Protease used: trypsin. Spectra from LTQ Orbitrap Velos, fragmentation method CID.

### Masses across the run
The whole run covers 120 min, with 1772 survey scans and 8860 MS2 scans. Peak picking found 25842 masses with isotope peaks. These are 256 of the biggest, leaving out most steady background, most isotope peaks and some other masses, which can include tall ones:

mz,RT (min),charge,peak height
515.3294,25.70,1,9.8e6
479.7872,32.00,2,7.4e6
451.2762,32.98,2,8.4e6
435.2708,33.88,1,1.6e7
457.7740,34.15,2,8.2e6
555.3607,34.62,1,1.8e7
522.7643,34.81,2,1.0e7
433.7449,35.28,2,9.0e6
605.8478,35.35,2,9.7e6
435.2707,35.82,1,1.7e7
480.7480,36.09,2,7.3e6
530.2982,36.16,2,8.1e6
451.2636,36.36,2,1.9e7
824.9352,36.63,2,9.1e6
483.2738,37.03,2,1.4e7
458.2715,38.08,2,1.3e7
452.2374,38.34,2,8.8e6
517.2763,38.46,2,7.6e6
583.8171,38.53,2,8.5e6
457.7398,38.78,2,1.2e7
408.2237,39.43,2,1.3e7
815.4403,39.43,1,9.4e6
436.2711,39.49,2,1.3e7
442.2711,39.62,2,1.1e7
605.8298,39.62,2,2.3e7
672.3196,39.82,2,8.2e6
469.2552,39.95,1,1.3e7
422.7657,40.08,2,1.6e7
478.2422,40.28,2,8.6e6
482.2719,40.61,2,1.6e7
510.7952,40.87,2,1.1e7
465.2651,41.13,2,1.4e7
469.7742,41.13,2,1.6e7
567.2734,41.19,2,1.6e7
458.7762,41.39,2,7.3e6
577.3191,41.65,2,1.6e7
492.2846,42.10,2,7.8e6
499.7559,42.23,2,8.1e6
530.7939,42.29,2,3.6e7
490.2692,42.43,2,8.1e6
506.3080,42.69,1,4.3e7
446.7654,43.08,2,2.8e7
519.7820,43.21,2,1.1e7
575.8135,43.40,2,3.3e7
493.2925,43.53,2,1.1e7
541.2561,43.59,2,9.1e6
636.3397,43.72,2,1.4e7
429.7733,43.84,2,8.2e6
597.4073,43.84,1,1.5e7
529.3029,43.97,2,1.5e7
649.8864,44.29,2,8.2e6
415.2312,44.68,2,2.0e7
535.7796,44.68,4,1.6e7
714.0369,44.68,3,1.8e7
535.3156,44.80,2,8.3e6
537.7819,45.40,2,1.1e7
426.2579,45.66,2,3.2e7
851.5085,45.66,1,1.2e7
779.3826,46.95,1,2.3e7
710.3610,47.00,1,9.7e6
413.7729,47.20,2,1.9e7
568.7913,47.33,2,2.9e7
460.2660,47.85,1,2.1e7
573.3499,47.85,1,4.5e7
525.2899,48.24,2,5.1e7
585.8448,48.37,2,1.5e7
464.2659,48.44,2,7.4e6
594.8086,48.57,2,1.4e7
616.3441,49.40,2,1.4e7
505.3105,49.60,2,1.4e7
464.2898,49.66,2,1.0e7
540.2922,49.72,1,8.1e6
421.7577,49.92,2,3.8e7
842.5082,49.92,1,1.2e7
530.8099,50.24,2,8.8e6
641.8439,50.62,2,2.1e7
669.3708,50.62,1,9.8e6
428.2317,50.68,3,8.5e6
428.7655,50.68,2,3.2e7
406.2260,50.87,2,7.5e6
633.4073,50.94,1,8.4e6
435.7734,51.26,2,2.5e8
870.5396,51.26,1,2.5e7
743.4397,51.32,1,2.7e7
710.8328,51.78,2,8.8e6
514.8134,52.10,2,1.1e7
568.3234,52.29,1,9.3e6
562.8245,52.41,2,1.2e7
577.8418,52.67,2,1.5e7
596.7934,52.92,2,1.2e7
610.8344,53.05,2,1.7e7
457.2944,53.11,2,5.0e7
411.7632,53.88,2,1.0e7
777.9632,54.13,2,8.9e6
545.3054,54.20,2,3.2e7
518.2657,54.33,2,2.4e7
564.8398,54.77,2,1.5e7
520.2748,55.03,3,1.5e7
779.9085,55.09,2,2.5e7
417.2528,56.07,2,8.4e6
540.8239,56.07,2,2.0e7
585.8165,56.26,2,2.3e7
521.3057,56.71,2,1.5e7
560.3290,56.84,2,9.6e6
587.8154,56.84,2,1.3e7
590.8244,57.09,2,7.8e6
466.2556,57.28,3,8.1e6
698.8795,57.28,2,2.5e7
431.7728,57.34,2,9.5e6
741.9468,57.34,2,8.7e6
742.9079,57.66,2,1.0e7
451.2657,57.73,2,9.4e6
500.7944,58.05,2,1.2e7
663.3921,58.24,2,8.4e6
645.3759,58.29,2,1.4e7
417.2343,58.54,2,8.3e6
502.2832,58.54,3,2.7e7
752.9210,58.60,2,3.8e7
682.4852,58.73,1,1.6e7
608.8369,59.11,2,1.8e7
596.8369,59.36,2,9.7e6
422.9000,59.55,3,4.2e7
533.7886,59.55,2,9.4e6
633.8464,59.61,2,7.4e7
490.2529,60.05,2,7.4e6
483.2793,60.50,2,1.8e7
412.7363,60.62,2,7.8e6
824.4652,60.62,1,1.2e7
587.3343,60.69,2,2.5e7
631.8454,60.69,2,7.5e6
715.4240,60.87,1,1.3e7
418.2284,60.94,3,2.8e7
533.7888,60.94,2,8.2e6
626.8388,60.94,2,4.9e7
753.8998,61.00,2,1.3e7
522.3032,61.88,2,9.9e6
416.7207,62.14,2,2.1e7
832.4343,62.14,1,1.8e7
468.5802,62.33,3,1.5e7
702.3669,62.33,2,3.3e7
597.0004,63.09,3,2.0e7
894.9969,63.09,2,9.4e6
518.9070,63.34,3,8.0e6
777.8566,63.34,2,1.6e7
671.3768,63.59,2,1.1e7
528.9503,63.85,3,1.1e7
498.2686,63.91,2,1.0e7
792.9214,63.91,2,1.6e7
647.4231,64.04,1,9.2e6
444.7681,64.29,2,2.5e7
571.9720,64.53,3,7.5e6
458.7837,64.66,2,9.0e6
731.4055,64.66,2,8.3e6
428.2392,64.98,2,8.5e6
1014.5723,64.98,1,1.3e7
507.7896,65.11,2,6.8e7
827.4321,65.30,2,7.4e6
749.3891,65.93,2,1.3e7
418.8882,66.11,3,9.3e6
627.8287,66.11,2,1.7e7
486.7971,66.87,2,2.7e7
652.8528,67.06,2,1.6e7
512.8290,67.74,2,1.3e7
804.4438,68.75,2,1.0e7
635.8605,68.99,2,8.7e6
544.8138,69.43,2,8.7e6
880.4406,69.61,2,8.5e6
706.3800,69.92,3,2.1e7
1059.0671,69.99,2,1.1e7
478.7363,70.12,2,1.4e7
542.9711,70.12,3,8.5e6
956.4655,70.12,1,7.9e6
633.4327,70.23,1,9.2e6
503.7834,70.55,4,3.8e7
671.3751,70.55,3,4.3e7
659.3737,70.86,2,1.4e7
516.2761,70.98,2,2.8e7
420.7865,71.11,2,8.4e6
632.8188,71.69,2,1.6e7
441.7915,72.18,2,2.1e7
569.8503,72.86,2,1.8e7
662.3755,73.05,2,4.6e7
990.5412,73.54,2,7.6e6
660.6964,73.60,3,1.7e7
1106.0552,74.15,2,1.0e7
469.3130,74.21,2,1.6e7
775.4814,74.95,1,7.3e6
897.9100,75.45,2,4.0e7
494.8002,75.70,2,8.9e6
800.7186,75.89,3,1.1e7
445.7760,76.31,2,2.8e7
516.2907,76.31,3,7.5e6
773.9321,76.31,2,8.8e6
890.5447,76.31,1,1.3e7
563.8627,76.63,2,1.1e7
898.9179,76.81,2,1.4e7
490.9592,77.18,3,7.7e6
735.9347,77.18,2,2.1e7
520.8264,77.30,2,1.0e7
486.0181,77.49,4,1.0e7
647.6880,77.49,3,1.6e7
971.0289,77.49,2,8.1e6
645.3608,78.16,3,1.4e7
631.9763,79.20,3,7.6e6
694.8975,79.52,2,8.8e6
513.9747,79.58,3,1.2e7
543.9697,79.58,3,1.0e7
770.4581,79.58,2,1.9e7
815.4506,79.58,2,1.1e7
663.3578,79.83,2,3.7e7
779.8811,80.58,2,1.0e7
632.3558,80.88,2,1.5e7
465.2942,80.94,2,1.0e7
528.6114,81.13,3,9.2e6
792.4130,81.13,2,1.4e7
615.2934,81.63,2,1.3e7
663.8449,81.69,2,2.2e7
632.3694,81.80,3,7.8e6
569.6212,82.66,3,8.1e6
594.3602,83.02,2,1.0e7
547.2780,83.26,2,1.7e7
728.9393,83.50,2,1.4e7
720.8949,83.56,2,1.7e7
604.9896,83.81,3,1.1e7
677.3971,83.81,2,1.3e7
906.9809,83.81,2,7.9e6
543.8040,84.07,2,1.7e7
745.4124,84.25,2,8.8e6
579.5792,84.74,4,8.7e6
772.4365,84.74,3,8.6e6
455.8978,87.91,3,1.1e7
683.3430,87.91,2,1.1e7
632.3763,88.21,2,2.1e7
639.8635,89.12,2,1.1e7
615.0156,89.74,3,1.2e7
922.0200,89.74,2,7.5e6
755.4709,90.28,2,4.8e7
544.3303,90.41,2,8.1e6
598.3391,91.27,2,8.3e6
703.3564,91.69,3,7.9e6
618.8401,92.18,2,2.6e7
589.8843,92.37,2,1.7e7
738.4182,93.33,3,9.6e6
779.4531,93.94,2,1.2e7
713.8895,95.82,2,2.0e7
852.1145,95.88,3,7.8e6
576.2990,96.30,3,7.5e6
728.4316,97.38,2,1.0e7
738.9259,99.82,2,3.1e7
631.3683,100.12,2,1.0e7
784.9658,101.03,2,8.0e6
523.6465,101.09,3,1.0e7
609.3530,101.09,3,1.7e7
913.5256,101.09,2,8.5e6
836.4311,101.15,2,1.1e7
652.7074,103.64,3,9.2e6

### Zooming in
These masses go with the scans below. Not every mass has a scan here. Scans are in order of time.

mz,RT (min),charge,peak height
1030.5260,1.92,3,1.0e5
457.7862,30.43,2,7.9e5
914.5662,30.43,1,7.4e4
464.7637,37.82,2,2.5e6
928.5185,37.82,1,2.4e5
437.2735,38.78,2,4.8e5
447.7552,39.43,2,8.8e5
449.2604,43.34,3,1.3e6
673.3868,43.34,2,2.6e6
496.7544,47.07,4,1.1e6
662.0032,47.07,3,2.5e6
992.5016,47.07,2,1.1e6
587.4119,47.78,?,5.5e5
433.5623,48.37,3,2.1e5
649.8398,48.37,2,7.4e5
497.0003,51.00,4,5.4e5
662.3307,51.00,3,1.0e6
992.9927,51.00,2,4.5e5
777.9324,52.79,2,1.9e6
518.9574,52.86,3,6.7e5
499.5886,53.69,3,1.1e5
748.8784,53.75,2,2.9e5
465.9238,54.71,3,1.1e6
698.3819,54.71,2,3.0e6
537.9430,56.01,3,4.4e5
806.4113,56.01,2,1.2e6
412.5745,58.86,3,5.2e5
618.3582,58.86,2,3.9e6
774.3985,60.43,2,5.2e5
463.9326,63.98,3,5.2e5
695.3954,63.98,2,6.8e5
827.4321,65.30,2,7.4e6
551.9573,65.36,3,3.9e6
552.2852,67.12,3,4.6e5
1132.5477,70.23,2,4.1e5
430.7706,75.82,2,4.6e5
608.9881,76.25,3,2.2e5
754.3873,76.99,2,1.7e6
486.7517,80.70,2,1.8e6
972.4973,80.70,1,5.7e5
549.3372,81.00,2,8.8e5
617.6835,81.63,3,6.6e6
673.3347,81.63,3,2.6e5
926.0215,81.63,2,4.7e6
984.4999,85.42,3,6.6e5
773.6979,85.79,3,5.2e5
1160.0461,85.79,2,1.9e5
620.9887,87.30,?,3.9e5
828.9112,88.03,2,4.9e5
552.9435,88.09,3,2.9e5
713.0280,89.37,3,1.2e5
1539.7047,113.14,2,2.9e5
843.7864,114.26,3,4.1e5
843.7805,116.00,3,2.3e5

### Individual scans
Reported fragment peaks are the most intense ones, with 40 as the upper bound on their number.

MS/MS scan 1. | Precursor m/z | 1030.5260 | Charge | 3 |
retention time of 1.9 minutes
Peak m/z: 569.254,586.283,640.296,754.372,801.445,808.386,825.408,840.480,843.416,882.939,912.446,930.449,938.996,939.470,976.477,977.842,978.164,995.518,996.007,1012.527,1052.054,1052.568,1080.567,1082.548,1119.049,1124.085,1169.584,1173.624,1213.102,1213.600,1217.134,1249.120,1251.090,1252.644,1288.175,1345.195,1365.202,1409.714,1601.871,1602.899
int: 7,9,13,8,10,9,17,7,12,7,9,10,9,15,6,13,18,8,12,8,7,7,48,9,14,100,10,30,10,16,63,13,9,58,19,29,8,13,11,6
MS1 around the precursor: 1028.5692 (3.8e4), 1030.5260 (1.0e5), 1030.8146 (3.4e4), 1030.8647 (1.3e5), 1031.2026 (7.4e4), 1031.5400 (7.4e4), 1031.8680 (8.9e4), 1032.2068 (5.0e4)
Candidate sequences: unidentified

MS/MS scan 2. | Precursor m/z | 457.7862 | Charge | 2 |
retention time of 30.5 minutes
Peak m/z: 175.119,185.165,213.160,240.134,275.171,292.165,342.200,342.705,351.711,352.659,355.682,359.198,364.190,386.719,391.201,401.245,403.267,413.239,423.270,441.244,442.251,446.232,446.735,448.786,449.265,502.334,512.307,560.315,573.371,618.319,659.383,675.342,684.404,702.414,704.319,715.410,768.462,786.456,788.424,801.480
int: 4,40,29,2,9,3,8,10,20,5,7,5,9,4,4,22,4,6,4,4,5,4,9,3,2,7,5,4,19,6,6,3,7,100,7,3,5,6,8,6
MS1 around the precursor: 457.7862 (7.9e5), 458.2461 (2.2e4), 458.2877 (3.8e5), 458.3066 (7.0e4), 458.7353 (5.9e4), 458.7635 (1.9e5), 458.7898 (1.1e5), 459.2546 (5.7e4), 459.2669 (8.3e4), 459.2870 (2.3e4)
Candidate sequences:
1. IVQ(+0.98)AVKGAK	0.99
Fragment annotation: {"702.41": "y7", "185.17": "a2", "213.16": "b2", "401.25": "y8++", "351.71": "y7++", "573.37": "y6", "275.17": "y3", "342.20": "b3", "502.33": "y5", "801.48": "y8", "413.24": "b4", "512.31": "b5", "768.46": "b8", "403.27": "y4", "448.79": "precursor-H2O++"}

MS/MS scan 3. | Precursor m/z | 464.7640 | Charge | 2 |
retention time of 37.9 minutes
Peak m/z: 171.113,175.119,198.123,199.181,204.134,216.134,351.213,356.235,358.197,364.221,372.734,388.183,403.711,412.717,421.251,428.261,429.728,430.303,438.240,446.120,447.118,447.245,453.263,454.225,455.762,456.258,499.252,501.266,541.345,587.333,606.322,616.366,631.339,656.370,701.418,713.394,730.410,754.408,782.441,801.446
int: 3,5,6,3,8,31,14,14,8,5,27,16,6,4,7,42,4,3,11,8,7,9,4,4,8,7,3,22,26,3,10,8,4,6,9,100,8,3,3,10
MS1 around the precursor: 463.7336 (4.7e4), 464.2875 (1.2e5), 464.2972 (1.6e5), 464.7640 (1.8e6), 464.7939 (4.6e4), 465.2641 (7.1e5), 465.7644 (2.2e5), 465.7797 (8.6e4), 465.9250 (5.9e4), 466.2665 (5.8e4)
Candidate sequences:
1. SKGDIPGVR	0.99
Fragment annotation: {"713.39": "y7", "428.26": "y4", "216.13": "b2", "541.35": "y5", "501.27": "b5", "388.18": "b4", "455.76": "precursor-H2O++", "421.25": "y8++", "656.37": "y6", "198.12": "b2-H2O", "175.12": "y1", "754.41": "b8"}

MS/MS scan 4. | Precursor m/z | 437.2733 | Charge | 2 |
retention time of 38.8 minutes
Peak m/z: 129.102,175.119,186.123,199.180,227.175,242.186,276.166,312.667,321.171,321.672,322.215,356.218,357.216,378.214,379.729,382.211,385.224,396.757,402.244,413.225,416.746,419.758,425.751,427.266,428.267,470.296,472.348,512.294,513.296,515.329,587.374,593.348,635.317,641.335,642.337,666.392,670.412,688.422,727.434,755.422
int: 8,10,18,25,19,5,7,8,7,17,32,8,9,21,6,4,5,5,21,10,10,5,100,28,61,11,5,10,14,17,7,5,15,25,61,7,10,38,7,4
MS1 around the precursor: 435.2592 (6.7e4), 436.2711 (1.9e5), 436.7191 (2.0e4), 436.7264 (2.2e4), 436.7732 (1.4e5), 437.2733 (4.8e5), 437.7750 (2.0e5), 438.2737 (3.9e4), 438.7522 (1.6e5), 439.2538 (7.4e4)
Candidate sequences:
1. GKTN(+0.98)VILK	0.99
Fragment annotation: {"428.27": "precursor-H2O++", "688.42": "y6", "186.12": "b2", "670.41": "y6-H2O", "129.10": "y1-H2O", "727.43": "b7", "587.37": "y5", "242.19": "y2-H2O", "472.35": "y4"}

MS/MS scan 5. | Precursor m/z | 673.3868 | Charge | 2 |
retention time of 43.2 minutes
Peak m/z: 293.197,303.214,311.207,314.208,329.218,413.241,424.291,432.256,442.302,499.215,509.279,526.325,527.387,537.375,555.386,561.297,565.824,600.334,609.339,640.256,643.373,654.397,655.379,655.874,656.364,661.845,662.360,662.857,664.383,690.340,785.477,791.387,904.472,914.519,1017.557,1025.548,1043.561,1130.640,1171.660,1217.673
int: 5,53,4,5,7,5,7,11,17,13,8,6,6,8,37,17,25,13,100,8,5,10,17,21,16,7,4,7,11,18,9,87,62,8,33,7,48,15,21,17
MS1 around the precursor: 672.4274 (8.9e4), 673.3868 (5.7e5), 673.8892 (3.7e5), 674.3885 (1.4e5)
Candidate sequences:
1. KSILITEEEKR	0.99
Fragment annotation: {"609.34": "y10++", "791.39": "y6", "904.47": "y7", "303.21": "y2", "1043.56": "b9", "555.39": "b5", "1017.56": "y8", "565.82": "y9++", "1171.66": "b10", "690.34": "y5", "1217.67": "y10", "561.30": "y4", "442.30": "b4", "1130.64": "y9", "600.33": "y10-H2O++", "432.26": "y3", "664.38": "precursor-H2O++", "785.48": "b7", "537.38": "b5-H2O", "509.28": "y8++", "914.52": "b8", "1025.55": "b9-H2O", "424.29": "b4-H2O", "329.22": "b3", "527.39": "a5", "314.21": "SIL internal", "311.21": "b3-H2O"}

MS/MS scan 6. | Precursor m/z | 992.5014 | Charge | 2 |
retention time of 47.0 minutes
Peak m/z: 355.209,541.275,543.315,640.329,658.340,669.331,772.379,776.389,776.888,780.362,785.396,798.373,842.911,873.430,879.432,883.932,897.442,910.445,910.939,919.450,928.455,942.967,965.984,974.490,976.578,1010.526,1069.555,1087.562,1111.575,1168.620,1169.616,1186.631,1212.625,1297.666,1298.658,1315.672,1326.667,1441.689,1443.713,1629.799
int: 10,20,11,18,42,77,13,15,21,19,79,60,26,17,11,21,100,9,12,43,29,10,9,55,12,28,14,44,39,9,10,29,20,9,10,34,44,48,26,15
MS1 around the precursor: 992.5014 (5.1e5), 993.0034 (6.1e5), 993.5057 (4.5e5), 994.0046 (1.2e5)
Candidate sequences:
1. VSIDKDNTTIVEGAGEHAK	0.99
Fragment annotation: {"897.44": "y9", "785.40": "y15++", "669.33": "y7", "798.37": "y8", "1441.69": "y14", "1326.67": "y13", "1087.56": "b10", "919.45": "b18++", "658.34": "b6", "1111.58": "y11", "1315.67": "b12", "1186.63": "b11", "1010.53": "y10", "842.91": "y16++", "776.89": "y15-NH3++", "883.93": "b17++", "1212.63": "y12", "541.28": "y5", "780.36": "y8-H2O", "640.33": "b6-H2O", "873.43": "b8", "776.39": "y15-H2O++", "1629.80": "b16", "1069.56": "b10-H2O", "772.38": "b7", "910.94": "b18-NH3++", "879.43": "y9-H2O", "543.32": "b5", "355.21": "y3", "1298.66": "b12-NH3", "942.97": "y18++", "1169.62": "b11-H2O 13C", "1168.62": "b11-H2O", "910.45": "b18-H2O++", "1297.67": "b12-H2O"}

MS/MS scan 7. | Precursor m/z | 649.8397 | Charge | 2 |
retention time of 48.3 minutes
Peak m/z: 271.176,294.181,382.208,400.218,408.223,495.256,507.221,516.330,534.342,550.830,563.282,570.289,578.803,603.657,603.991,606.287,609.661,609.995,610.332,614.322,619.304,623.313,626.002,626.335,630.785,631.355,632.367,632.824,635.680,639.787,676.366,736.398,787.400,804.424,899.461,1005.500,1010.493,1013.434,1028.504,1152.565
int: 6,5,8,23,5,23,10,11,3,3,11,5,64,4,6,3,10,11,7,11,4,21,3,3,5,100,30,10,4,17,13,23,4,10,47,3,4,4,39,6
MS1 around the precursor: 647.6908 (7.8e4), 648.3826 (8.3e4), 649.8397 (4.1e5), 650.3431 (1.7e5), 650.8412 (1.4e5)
Candidate sequences:
1. AAKEYLQSNFK	0.99
Fragment annotation: {"578.80": "y9++", "899.46": "y7", "1028.50": "y8", "400.22": "b4", "495.26": "y4", "736.40": "y6", "623.31": "y5", "676.37": "b6", "563.28": "b5", "614.32": "y10++", "804.42": "b7", "382.21": "b4-H2O", "271.18": "b3", "1152.57": "b10", "570.29": "y9-NH3++", "294.18": "y2", "408.22": "y3", "787.40": "b7-NH3", "1010.49": "y8-H2O", "1005.50": "b9", "606.29": "y5-NH3"}

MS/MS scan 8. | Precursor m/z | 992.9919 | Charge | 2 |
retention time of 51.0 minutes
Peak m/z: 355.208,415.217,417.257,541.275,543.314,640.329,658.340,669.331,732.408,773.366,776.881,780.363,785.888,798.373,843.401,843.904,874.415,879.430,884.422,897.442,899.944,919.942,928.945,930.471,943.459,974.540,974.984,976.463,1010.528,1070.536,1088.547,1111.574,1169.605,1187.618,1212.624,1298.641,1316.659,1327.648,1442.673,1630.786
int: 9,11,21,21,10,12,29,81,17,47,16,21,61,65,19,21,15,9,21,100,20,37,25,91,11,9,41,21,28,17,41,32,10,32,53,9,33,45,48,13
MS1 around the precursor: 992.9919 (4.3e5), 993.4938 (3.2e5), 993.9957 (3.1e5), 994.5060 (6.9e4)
Relative to scan 6, this peptide measures about 0.98 Da heavier. Shared peaks include that scan's y3, y5, y7, y8, y9, y10, y11 and y12. Shifted by that mass: scan 6's b7 to 773.37, b8 to 874.42, b10 to 1088.55, b11 to 1187.62, b12 to 1316.66.
Candidate sequences:
1. VSIDKDN(+0.98)TTIVEGAGEHAK	0.99
Fragment annotation: {"897.44": "y9", "669.33": "y7", "798.37": "y8", "785.89": "y15++", "1212.62": "y12", "1442.67": "y14", "773.37": "b7", "1327.65": "y13", "1088.55": "b10", "919.94": "b18++", "1316.66": "b12", "1111.57": "y11", "1187.62": "b11", "658.34": "b6", "1010.53": "y10", "780.36": "y8-H2O", "843.90": "y16++ 13C", "884.42": "b17++", "541.28": "y5", "899.94": "y17++", "843.40": "y16++", "1070.54": "b10-H2O", "776.88": "y15-H2O++", "874.42": "b8", "1630.79": "b16", "640.33": "b6-H2O", "943.46": "y18++", "415.22": "b4", "1169.61": "b11-H2O", "543.31": "b5", "355.21": "y3", "1298.64": "b12-H2O", "879.43": "y9-H2O"}

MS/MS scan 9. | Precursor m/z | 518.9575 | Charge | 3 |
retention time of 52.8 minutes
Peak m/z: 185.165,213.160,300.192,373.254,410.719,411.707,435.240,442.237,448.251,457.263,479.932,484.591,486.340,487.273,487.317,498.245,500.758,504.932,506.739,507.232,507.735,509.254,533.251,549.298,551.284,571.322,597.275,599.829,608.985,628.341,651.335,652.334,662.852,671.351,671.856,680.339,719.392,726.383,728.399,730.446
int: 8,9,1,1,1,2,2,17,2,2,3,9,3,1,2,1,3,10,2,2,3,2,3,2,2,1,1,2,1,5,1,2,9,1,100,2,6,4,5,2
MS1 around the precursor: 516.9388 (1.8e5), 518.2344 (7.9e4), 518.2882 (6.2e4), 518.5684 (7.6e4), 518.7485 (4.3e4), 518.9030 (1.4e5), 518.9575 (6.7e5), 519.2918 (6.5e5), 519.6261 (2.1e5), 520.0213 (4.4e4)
Candidate sequences:
1. VLSGGLDSNALQRPK	0.90
Fragment annotation: {"671.86": "y13++", "213.16": "b2", "662.85": "y13-H2O++", "185.17": "a2", "719.39": "y14-H2O++", "728.40": "y14++", "628.34": "y12++", "457.26": "y8++", "599.83": "y11++", "571.32": "y10++", "300.19": "b3"}

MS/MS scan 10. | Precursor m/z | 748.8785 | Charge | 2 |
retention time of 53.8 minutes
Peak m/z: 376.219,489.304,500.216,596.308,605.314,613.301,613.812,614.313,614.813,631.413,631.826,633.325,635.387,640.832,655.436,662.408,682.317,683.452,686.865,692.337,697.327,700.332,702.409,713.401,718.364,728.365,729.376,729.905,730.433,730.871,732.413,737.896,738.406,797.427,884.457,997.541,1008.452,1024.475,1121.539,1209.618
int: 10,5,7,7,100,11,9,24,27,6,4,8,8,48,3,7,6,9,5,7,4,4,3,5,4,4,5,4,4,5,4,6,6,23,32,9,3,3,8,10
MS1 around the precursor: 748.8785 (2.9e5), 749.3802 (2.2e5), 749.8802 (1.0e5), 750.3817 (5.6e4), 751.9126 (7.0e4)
Candidate sequences:
1. ICAPDLSGGGHISAAK	0.99
Fragment annotation: {"605.31": "y13++", "640.83": "y14++", "884.46": "y10", "797.43": "y9", "613.30": "b6", "1209.62": "y13", "376.22": "y4", "997.54": "y11", "1121.54": "b12", "692.34": "y15++", "596.31": "y13-H2O++", "500.22": "b5", "682.32": "b7-H2O", "489.30": "y5", "700.33": "b7", "631.83": "y14-H2O++", "1008.45": "b11"}

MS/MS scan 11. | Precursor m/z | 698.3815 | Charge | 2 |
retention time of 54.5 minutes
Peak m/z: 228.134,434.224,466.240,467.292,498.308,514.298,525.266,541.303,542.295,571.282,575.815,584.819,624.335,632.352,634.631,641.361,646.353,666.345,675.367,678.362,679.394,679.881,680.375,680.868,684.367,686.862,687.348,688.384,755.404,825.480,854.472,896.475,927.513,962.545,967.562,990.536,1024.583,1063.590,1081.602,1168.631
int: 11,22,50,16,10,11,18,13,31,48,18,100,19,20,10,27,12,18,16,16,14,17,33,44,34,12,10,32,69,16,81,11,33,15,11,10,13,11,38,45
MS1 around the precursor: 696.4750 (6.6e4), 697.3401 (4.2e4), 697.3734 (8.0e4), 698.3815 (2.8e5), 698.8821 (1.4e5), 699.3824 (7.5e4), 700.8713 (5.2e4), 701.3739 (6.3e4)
Candidate sequences:
1. NLSGGIVAIHTGEK	0.99
Fragment annotation: {"584.82": "y12++", "854.47": "y8", "755.40": "y7", "571.28": "y5", "1168.63": "y12", "1081.60": "y11", "684.37": "y6", "542.30": "b6", "641.36": "b7", "434.22": "y4", "632.35": "y13-H2O++", "624.34": "b7-NH3", "575.82": "y12-H2O++", "525.27": "b6-NH3", "825.48": "b9", "962.55": "b10", "1024.58": "y10", "541.30": "y11++", "1063.59": "b11", "514.30": "a6", "967.56": "y9", "228.13": "b2"}

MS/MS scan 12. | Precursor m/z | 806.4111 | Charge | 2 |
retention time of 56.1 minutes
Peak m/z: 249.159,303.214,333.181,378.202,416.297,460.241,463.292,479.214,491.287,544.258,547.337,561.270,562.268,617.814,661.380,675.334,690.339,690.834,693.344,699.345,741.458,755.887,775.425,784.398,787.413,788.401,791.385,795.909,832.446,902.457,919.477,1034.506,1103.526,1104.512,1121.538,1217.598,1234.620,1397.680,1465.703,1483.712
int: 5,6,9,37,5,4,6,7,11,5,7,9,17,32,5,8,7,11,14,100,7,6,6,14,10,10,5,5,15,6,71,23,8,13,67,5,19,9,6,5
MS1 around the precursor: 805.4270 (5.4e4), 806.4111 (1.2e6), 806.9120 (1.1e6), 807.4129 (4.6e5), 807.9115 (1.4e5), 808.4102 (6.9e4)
Candidate sequences:
1. TLYISDSGNNMIRK	0.99
Fragment annotation: {"699.35": "y12++", "919.48": "y8", "1121.54": "y10", "378.20": "b3", "617.81": "y11++", "1034.51": "y9", "1234.62": "y11", "832.45": "y7", "693.34": "b6", "1104.51": "y10-NH3", "690.83": "y12-NH3++", "491.29": "b4", "1397.68": "y12", "561.27": "y10++", "675.33": "b6-H2O", "1103.53": "y10-H2O", "690.34": "y12-H2O++", "479.21": "YISD internal", "547.34": "y4", "775.43": "y6", "303.21": "y2", "1465.70": "b13", "902.46": "y8-NH3", "463.29": "a4", "755.89": "y13++", "416.30": "y3", "661.38": "y5", "1217.60": "y11-NH3", "460.24": "y8++"}

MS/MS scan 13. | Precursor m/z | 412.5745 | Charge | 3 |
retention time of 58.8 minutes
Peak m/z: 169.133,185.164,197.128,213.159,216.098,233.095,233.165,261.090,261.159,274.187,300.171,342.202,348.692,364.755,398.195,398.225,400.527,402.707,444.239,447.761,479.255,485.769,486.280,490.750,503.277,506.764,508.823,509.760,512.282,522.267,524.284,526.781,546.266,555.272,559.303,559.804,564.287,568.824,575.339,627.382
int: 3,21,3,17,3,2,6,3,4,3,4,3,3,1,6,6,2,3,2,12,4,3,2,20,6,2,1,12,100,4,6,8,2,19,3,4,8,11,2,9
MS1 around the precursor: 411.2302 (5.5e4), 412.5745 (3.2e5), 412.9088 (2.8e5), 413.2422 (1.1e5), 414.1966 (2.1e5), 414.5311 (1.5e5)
Candidate sequences:
1. VLEVVIEHAAR	0.99
Fragment annotation: {"512.28": "y9++", "185.16": "a2", "213.16": "b2", "447.76": "y8++", "568.82": "y10++", "503.28": "y9-H2O++", "398.23": "y7++", "342.20": "b3", "348.69": "y6++"}

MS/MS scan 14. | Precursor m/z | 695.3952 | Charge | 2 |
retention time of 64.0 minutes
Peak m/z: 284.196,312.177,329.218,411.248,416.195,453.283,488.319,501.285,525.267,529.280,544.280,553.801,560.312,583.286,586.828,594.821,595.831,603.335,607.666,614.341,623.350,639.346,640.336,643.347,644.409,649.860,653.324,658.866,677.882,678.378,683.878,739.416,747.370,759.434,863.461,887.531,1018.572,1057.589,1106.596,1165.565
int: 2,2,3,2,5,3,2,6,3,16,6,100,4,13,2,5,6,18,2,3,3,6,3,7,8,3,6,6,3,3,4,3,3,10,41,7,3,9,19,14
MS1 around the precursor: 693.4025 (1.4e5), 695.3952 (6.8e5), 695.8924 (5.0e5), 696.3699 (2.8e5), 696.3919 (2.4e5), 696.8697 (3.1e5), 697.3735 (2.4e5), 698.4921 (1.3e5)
Candidate sequences:
1. AIVPGEEGLLVHR	0.90
Fragment annotation: {"553.80": "y10++", "1106.60": "y10", "603.34": "y11++", "594.82": "y11-NH3++", "284.20": "b3", "411.25": "y3", "312.18": "y2"}

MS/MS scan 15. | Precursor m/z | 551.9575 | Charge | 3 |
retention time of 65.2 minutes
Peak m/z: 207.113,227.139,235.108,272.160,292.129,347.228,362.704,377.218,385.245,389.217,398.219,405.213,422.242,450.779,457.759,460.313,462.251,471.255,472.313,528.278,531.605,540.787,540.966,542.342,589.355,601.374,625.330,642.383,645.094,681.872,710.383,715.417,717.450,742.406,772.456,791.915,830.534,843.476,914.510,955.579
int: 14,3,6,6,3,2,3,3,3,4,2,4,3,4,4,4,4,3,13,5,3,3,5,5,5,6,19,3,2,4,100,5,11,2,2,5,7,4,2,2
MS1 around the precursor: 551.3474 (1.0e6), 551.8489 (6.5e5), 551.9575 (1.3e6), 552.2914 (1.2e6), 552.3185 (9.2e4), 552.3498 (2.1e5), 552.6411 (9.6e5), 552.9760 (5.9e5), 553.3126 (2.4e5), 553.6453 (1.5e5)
Candidate sequences:
1. AYGLYIEEANINKR	0.90
Fragment annotation: {"710.38": "y12++", "625.33": "y10++", "207.11": "a2", "235.11": "b2", "715.42": "y6", "791.92": "y13++", "528.28": "y13+++", "681.87": "y11++", "405.21": "b4", "377.22": "a4", "292.13": "b3"}

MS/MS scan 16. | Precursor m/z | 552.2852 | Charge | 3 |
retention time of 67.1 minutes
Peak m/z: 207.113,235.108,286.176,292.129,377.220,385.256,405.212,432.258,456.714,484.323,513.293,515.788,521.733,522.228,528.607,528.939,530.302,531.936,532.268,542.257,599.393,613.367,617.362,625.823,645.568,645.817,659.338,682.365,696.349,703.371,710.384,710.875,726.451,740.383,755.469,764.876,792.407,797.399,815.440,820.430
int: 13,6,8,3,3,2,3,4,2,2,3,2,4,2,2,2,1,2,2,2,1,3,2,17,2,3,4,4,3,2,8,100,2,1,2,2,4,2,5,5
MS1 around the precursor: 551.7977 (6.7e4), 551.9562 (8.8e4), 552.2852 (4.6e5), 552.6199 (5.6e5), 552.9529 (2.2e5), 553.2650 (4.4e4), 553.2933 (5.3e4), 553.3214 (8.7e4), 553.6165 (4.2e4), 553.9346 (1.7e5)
Candidate sequences:
1. AYGLYIEEAN(+0.98)INKR	0.35
2. AYGLYIEEANIN(+0.98)KR	0.30
3. other	0.35
Fragment annotation under the best match: {"710.88": "y12++", "625.82": "y10++", "207.11": "a2", "235.11": "b2", "792.41": "y13++", "682.37": "y11++", "377.22": "a4", "405.21": "b4", "292.13": "b3", "528.94": "y13+++ 13C", "528.61": "y13+++"}

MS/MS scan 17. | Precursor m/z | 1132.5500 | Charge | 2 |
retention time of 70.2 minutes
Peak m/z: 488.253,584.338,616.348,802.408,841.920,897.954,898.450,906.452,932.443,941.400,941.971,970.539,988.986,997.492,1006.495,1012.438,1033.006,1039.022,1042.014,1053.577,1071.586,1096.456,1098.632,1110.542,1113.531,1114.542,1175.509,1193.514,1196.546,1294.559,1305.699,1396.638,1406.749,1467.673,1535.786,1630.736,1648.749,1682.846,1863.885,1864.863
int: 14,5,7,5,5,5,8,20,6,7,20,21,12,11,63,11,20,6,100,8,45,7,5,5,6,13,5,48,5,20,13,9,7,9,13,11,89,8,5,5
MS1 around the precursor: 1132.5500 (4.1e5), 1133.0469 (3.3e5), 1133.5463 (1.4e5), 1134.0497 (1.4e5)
Candidate sequences:
1. GMVLSKPGSITPHTEFEAEAY	0.99
Fragment annotation: {"1042.01": "b20++", "1648.75": "y15", "1006.50": "b19++", "1193.51": "y10", "1071.59": "b11", "970.54": "b10", "906.45": "b17++", "1033.01": "b20-H2O++", "1294.56": "y11", "941.97": "b18++", "488.25": "b5", "1535.79": "b15", "1305.70": "b13", "988.99": "y18++", "997.49": "b19-H2O++", "1630.74": "y15-H2O", "1053.58": "b11-H2O", "1682.85": "b16", "1096.46": "y9", "616.35": "b6", "1406.75": "b14", "932.44": "y17++", "1175.51": "y10-H2O", "1863.89": "y17"}

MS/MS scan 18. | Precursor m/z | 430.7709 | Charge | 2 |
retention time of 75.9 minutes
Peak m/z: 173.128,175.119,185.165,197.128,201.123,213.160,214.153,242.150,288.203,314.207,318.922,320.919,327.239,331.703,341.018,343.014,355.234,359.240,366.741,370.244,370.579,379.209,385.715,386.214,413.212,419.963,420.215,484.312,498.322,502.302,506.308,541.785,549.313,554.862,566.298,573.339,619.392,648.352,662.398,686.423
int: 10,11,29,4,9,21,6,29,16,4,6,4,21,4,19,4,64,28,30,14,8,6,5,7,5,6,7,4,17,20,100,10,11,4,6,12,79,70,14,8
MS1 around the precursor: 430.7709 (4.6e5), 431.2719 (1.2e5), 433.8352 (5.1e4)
Candidate sequences:
1. AGIIFAIR	0.99
Fragment annotation: {"506.31": "y4", "619.39": "y5", "355.23": "b4", "366.74": "y6++", "242.15": "b3", "359.24": "y3", "327.24": "a4", "502.30": "b5", "288.20": "y2", "573.34": "b6", "175.12": "y1", "686.42": "b7", "214.15": "a3"}

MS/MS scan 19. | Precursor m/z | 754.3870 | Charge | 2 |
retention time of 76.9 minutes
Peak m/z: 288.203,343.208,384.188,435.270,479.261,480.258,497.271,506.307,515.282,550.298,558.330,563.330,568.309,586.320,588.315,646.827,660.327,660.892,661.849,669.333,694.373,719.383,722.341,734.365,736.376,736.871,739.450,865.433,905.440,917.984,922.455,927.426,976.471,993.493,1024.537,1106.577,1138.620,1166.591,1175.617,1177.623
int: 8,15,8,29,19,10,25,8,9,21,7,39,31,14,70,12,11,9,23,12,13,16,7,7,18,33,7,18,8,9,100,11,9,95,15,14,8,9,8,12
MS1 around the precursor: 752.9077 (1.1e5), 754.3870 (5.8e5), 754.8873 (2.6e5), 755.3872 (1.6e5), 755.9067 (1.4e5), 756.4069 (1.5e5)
Candidate sequences:
1. LGSGSIAGNGMGAFLR	0.99
Fragment annotation: {"922.46": "y9", "993.49": "y10", "563.33": "y5", "568.31": "b7-H2O", "435.27": "y3", "497.27": "b6-H2O", "865.43": "y8", "1106.58": "y11", "586.32": "b7", "694.37": "y6", "669.33": "y14++", "927.43": "b11-H2O", "660.33": "y14-H2O++", "976.47": "y10-NH3", "515.28": "b6", "384.19": "b5-H2O", "288.20": "y2", "506.31": "y4", "734.37": "y7-NH3"}

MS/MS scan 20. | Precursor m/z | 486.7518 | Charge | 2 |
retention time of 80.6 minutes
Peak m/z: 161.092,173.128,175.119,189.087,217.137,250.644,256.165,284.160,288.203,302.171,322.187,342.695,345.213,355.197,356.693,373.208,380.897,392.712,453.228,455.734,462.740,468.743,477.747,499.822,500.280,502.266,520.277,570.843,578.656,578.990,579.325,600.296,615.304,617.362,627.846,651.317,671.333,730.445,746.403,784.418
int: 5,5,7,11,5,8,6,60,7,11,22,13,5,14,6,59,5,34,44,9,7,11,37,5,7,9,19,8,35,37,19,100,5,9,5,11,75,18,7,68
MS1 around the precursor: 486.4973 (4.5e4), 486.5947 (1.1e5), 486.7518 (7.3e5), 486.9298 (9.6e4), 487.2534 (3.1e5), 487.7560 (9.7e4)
Candidate sequences:
1. STLAFMFR	0.99
Fragment annotation: {"600.30": "y4", "671.33": "y5", "784.42": "y6", "284.16": "b3-H2O", "373.21": "b4", "453.23": "y3", "477.75": "precursor-H2O++", "392.71": "y6++", "322.19": "y2", "520.28": "b5", "355.20": "b4-H2O", "189.09": "b2", "302.17": "b3", "651.32": "b6", "502.27": "b5-H2O", "175.12": "y1", "345.21": "a4", "161.09": "a2"}

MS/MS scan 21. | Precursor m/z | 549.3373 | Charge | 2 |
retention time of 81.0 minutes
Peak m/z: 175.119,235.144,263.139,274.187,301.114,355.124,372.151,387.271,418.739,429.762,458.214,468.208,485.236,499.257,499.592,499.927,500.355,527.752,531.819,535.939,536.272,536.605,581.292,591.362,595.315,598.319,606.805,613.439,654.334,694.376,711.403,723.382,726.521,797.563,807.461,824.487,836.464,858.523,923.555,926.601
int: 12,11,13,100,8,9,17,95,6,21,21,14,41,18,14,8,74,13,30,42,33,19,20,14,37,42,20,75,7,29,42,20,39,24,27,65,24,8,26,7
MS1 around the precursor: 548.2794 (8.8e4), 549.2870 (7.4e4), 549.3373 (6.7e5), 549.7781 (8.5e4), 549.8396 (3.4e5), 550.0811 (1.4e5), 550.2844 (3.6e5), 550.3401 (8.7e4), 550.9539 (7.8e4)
Candidate sequences:
1. GNEALLILVR	0.99
Fragment annotation: {"274.19": "y2", "387.27": "y3", "613.44": "y5", "500.36": "y4", "824.49": "b8", "711.40": "b7", "598.32": "b6", "485.24": "b5", "726.52": "y6", "694.38": "b7-NH3", "807.46": "b8-NH3", "923.56": "b9", "797.56": "y7", "581.29": "b6-NH3", "372.15": "b4", "468.21": "b5-NH3", "175.12": "y1", "355.12": "b4-NH3", "301.11": "b3", "926.60": "y8"}

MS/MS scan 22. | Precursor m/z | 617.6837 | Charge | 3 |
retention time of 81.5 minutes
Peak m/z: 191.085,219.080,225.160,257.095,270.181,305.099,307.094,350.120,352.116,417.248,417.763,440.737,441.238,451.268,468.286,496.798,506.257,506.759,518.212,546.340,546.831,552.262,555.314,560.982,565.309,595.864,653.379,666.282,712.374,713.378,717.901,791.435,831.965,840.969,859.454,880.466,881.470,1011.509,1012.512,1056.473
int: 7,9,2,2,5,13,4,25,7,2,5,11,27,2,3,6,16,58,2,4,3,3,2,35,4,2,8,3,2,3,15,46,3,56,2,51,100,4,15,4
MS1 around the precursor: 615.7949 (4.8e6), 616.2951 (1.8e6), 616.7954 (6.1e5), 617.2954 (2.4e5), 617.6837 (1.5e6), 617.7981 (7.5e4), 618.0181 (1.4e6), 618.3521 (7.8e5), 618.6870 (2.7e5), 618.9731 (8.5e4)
Candidate sequences:
1. AVVFEDVVGTGPHIALVK	0.99
Fragment annotation: {"840.97": "y16++", "791.44": "y15++", "560.98": "y16+++", "717.90": "y14++", "653.38": "y13++", "496.80": "y10++", "417.76": "y8++", "270.18": "b3", "831.97": "y16-H2O++", "468.29": "y9++", "417.25": "b4", "859.45": "b8", "595.86": "y12++"}

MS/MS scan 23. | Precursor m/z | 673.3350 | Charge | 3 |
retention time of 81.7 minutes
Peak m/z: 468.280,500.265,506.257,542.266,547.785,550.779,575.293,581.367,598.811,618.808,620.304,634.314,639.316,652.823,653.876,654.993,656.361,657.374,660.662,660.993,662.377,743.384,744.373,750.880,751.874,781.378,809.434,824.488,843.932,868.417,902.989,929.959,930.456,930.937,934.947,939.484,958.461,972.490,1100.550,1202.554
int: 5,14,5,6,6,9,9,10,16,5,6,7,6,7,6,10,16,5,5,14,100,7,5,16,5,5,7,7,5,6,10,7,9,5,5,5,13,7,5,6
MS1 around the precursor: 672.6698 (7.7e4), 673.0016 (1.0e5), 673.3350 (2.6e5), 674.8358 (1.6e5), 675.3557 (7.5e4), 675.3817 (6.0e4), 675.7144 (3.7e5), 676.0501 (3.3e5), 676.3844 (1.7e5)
Candidate sequences:
1. AALSTESFISAASFQETTR selected as M+1	0.60
2. other	0.40
Fragment annotation: {"634.31": "y5", "868.42": "y7", "781.38": "y6", "506.26": "y4"}

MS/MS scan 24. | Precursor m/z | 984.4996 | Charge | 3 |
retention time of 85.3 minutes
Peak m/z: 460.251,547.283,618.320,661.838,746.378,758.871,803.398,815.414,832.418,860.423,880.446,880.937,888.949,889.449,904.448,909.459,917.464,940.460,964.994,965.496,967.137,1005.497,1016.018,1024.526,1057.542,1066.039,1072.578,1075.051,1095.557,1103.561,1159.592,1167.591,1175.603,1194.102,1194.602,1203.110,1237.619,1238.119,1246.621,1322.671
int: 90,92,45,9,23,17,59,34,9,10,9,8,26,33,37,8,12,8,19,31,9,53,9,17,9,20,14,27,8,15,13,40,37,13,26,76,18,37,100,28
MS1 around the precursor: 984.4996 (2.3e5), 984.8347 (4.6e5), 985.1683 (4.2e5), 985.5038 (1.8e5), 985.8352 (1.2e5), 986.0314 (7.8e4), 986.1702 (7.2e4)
Candidate sequences:
1. RNPDITYIVSDNQIFGLTTGQASPTSR	0.99
Fragment annotation: {"1246.62": "b23++", "547.28": "y5", "460.25": "y4", "1203.11": "b22++", "803.40": "y8", "1005.50": "y10", "618.32": "y6", "1167.59": "b21++", "904.45": "y9", "1175.60": "y12", "1238.12": "b23-NH3++", "815.41": "b14++", "889.45": "b15++ 13C", "965.50": "b17-NH3++", "1322.67": "y13", "1075.05": "b19++", "888.95": "b15++", "1194.60": "b22-NH3++", "746.38": "y7", "1066.04": "b19-H2O++", "964.99": "b17-H2O++", "1237.62": "b23-H2O++", "1024.53": "b18++", "758.87": "b13++", "1103.56": "b20++", "1072.58": "b9", "1194.10": "b22-H2O++", "917.46": "b16++", "860.42": "b7", "661.84": "y13++", "1016.02": "b18-NH3++", "940.46": "y18++"}

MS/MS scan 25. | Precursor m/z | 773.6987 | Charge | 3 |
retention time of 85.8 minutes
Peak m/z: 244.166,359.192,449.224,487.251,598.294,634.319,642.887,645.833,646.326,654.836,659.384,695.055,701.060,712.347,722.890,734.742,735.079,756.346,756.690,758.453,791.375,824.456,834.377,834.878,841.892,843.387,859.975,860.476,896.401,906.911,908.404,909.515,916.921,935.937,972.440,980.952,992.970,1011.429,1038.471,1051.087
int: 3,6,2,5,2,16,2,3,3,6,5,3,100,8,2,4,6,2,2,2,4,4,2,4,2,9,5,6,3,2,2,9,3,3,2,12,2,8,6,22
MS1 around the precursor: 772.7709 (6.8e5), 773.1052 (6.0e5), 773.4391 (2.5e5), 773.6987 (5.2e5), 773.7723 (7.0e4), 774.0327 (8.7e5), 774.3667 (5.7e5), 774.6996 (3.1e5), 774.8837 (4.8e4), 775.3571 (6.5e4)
Candidate sequences:
1. GFMLSTTGKANSLDMMFQDPK	0.99
Fragment annotation: {"634.32": "y5", "980.95": "b18++", "843.39": "b16++", "1011.43": "y8", "712.35": "b14++", "359.19": "y3", "1038.47": "b19++", "654.84": "b13++", "487.25": "y4", "834.88": "b16-NH3++", "791.38": "y14++", "645.83": "b13-H2O++", "646.33": "b13-NH3++", "896.40": "y7", "935.94": "y17++", "916.92": "b17++", "244.17": "y2", "449.22": "b4", "834.38": "b16-H2O++", "841.89": "y15++", "972.44": "b18-NH3++", "598.29": "b12++", "908.40": "b17-NH3++"}

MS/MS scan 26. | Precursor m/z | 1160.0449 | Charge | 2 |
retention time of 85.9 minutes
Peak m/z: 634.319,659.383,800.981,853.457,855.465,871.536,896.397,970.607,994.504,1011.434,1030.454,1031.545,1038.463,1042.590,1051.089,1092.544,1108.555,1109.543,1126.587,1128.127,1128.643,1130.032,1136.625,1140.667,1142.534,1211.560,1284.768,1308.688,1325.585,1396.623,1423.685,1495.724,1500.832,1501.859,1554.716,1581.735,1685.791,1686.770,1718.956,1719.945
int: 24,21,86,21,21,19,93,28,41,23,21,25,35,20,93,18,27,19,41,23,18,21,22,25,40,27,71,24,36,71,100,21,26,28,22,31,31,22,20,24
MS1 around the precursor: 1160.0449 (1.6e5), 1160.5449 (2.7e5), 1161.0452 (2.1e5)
The same neutral mass as scan 25, at another charge and at about the same time. The peaks in common include scan 25's b19++, y5, y7 and y8.
Candidate sequences:
1. GFMLSTTGKANSLDMMFQDPK	0.90
Fragment annotation: {"1423.69": "b14", "896.40": "y7", "1396.62": "y12", "994.50": "b10", "1325.59": "y11", "1038.46": "b19++", "1685.79": "b16", "1581.74": "y14", "1211.56": "y10", "1108.56": "b11", "634.32": "y5", "1011.43": "y8", "1554.72": "b15"}

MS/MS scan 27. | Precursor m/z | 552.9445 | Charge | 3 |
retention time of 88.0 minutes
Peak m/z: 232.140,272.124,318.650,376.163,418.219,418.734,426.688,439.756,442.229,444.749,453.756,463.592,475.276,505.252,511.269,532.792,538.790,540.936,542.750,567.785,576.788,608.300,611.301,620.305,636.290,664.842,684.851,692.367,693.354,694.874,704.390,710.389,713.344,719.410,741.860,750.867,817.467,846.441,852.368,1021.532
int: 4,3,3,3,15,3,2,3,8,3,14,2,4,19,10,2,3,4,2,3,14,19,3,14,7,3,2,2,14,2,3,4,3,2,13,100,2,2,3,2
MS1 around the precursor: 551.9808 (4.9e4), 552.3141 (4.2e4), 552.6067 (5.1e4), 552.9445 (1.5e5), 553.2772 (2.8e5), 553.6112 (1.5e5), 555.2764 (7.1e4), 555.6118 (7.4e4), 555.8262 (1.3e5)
Candidate sequences:
1. GVDGLLHITDMSWGR	0.99
Fragment annotation: {"750.87": "y13++", "608.30": "y10++", "505.25": "y4", "418.22": "y3", "453.76": "b9++", "576.79": "b11++", "693.35": "y12++", "620.31": "b12++", "741.86": "b14++", "511.27": "b10++", "442.23": "b5", "636.29": "y5", "232.14": "y2", "376.16": "y6++", "852.37": "y7", "611.30": "b12-H2O++", "272.12": "b3", "713.34": "b13++", "318.65": "y5++", "567.79": "b11-H2O++", "664.84": "y11++", "444.75": "b9-H2O++", "426.69": "y7++", "692.37": "b7", "542.75": "y9-H2O++", "1021.53": "b10"}

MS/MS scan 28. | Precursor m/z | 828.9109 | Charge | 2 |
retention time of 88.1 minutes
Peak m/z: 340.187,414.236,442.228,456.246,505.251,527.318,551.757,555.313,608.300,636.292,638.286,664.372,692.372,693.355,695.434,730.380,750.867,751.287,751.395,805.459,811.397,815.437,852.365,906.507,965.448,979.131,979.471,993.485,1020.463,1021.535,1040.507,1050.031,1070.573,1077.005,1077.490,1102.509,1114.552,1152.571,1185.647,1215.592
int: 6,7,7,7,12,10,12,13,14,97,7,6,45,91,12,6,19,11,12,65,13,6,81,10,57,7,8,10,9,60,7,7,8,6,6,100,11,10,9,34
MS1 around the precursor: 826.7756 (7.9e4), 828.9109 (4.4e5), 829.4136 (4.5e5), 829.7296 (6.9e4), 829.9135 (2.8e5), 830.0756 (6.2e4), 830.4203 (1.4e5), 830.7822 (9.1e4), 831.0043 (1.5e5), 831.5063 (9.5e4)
The same neutral mass as scan 27, in a different charge state and at about the same time. Recurring here: that scan's b7, b10, y4, y5, y7, y10++, y12++ and y13++.
Candidate sequences:
1. GVDGLLHITDMSWGR	0.99
Fragment annotation: {"1102.51": "y9", "636.29": "y5", "693.36": "y12++", "852.37": "y7", "805.46": "b8", "1021.54": "b10", "965.45": "y8", "692.37": "b7", "1215.59": "y10", "750.87": "y13++", "608.30": "y10++", "555.31": "b6", "551.76": "y9++", "505.25": "y4", "906.51": "b9", "1152.57": "b11", "527.32": "a6", "442.23": "b5", "414.24": "a5", "664.37": "a7"}

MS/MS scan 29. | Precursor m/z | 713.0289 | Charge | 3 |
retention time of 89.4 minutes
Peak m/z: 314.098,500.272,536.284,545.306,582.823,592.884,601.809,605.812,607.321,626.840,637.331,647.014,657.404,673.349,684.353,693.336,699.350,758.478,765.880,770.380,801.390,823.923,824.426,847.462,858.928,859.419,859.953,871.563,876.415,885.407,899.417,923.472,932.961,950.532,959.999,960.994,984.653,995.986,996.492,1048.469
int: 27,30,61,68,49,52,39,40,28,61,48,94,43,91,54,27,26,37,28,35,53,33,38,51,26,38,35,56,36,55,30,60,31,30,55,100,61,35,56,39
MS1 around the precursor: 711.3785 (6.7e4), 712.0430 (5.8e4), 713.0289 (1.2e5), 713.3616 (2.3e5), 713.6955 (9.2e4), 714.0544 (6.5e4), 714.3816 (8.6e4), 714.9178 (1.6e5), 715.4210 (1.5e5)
Candidate sequences:
1. VANHVGVIDALYDYANFQK	0.90
Fragment annotation: {"545.31": "b11++", "626.84": "b12++", "536.28": "y4", "996.49": "b18++ 13C", "885.41": "y7", "684.35": "b13++", "801.39": "b15++", "1048.47": "y8", "995.99": "b18++", "770.38": "y6", "607.32": "y5", "765.88": "b14++"}

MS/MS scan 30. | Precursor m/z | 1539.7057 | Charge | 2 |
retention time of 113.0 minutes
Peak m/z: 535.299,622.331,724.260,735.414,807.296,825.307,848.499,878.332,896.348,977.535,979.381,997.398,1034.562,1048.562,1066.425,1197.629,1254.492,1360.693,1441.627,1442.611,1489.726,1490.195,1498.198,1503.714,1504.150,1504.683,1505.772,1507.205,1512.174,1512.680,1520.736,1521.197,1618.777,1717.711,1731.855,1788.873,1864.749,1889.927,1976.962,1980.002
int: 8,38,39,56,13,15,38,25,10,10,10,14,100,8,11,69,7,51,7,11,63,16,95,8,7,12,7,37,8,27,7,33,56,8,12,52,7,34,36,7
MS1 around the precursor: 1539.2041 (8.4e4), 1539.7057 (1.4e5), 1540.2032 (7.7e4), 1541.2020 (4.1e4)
Candidate sequences: none found

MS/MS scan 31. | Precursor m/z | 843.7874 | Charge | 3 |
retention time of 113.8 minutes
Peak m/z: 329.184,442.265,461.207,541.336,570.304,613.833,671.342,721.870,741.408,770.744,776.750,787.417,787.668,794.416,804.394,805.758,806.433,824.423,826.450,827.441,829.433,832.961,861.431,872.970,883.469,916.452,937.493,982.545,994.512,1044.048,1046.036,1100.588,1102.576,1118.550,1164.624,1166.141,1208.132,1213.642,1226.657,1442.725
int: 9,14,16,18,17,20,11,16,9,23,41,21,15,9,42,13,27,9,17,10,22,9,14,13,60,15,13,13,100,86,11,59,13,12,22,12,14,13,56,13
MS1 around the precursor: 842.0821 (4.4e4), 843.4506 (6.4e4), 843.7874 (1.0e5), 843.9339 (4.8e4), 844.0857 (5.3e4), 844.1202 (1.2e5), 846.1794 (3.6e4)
Candidate sequences:
1. ISQLVNESLMLVTAPFSSHWLR selected as M+1	0.90
Fragment annotation: {"994.51": "y17++", "1044.05": "y18++", "1100.59": "y19++", "776.75": "y20+++", "1164.62": "y20++", "541.34": "b5", "461.21": "ESLM internal", "442.27": "b4", "1208.13": "y21++", "805.76": "y21+++", "937.49": "y16++", "872.97": "y15++", "329.18": "b3"}

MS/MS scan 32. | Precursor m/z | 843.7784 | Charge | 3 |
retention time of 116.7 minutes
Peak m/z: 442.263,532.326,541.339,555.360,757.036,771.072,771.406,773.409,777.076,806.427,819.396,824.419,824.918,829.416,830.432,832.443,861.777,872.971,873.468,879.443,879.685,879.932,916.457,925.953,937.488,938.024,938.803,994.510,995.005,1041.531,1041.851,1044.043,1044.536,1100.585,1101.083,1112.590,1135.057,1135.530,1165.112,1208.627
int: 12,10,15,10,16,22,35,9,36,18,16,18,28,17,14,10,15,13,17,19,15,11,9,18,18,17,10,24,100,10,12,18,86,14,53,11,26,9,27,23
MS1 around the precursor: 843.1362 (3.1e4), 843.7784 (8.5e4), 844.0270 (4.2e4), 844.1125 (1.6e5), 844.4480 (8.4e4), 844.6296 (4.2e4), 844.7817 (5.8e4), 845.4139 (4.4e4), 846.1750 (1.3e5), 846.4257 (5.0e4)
Candidate sequences:
1. ISQLVN(+0.98)ESLMLVTAPFSSHWLR	0.85
2. other	0.15
Fragment annotation: {"995.01": "y17++", "1044.54": "y18++", "1101.08": "y19++", "777.08": "y20+++", "1165.11": "y20++", "1208.63": "y21++", "937.49": "y16++", "873.47": "y15++ 13C", "541.34": "b5", "872.97": "y15++", "442.26": "b4"}

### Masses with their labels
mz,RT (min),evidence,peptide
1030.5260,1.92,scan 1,no label
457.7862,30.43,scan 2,IVQ(+0.98)AVKGAK
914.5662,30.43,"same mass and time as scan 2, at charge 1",IVQ(+0.98)AVKGAK
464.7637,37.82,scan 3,SKGDIPGVR
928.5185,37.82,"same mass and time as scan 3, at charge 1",SKGDIPGVR
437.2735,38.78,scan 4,GKTN(+0.98)VILK
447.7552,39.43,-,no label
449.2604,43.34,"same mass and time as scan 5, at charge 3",KSILITEEEKR
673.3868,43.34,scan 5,KSILITEEEKR
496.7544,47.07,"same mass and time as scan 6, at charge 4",VSIDKDNTTIVEGAGEHAK
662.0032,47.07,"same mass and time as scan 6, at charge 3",VSIDKDNTTIVEGAGEHAK
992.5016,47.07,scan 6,VSIDKDNTTIVEGAGEHAK
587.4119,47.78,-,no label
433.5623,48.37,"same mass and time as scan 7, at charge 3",AAKEYLQSNFK
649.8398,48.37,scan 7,AAKEYLQSNFK
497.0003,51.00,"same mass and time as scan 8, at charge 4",VSIDKDN(+0.98)TTIVEGAGEHAK
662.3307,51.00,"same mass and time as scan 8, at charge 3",VSIDKDN(+0.98)TTIVEGAGEHAK
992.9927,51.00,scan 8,VSIDKDN(+0.98)TTIVEGAGEHAK
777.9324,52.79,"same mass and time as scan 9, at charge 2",VLSGGLDSNALQRPK
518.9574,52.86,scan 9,VLSGGLDSNALQRPK
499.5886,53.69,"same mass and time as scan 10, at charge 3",ICAPDLSGGGHISAAK
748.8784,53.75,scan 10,ICAPDLSGGGHISAAK
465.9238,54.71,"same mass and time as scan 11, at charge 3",NLSGGIVAIHTGEK
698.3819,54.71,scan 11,NLSGGIVAIHTGEK
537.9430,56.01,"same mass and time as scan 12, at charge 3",TLYISDSGNNMIRK
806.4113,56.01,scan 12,TLYISDSGNNMIRK
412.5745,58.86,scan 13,VLEVVIEHAAR
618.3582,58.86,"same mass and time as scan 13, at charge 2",VLEVVIEHAAR
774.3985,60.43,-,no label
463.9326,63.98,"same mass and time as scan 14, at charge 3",AIVPGEEGLLVHR
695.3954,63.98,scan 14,AIVPGEEGLLVHR
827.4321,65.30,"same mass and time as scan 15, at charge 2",AYGLYIEEANINKR
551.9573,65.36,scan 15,AYGLYIEEANINKR
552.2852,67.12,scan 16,AYGLYIEEAN(+0.98)INKR (only a guess)
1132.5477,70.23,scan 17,GMVLSKPGSITPHTEFEAEAY
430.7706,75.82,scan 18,AGIIFAIR
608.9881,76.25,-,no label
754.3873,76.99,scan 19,LGSGSIAGNGMGAFLR
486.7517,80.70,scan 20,STLAFMFR
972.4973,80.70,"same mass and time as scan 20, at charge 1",STLAFMFR
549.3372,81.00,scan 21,GNEALLILVR
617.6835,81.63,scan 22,AVVFEDVVGTGPHIALVK
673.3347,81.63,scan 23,AALSTESFISAASFQETTR selected as M+1 (uncertain)
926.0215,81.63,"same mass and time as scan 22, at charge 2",AVVFEDVVGTGPHIALVK
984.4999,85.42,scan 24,RNPDITYIVSDNQIFGLTTGQASPTSR
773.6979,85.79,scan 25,GFMLSTTGKANSLDMMFQDPK
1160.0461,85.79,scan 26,GFMLSTTGKANSLDMMFQDPK
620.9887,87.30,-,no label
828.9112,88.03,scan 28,GVDGLLHITDMSWGR
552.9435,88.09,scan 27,GVDGLLHITDMSWGR
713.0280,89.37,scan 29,VANHVGVIDALYDYANFQK
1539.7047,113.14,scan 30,no label
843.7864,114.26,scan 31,ISQLVNESLMLVTAPFSSHWLR selected as M+1
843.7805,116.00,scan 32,ISQLVN(+0.98)ESLMLVTAPFSSHWLR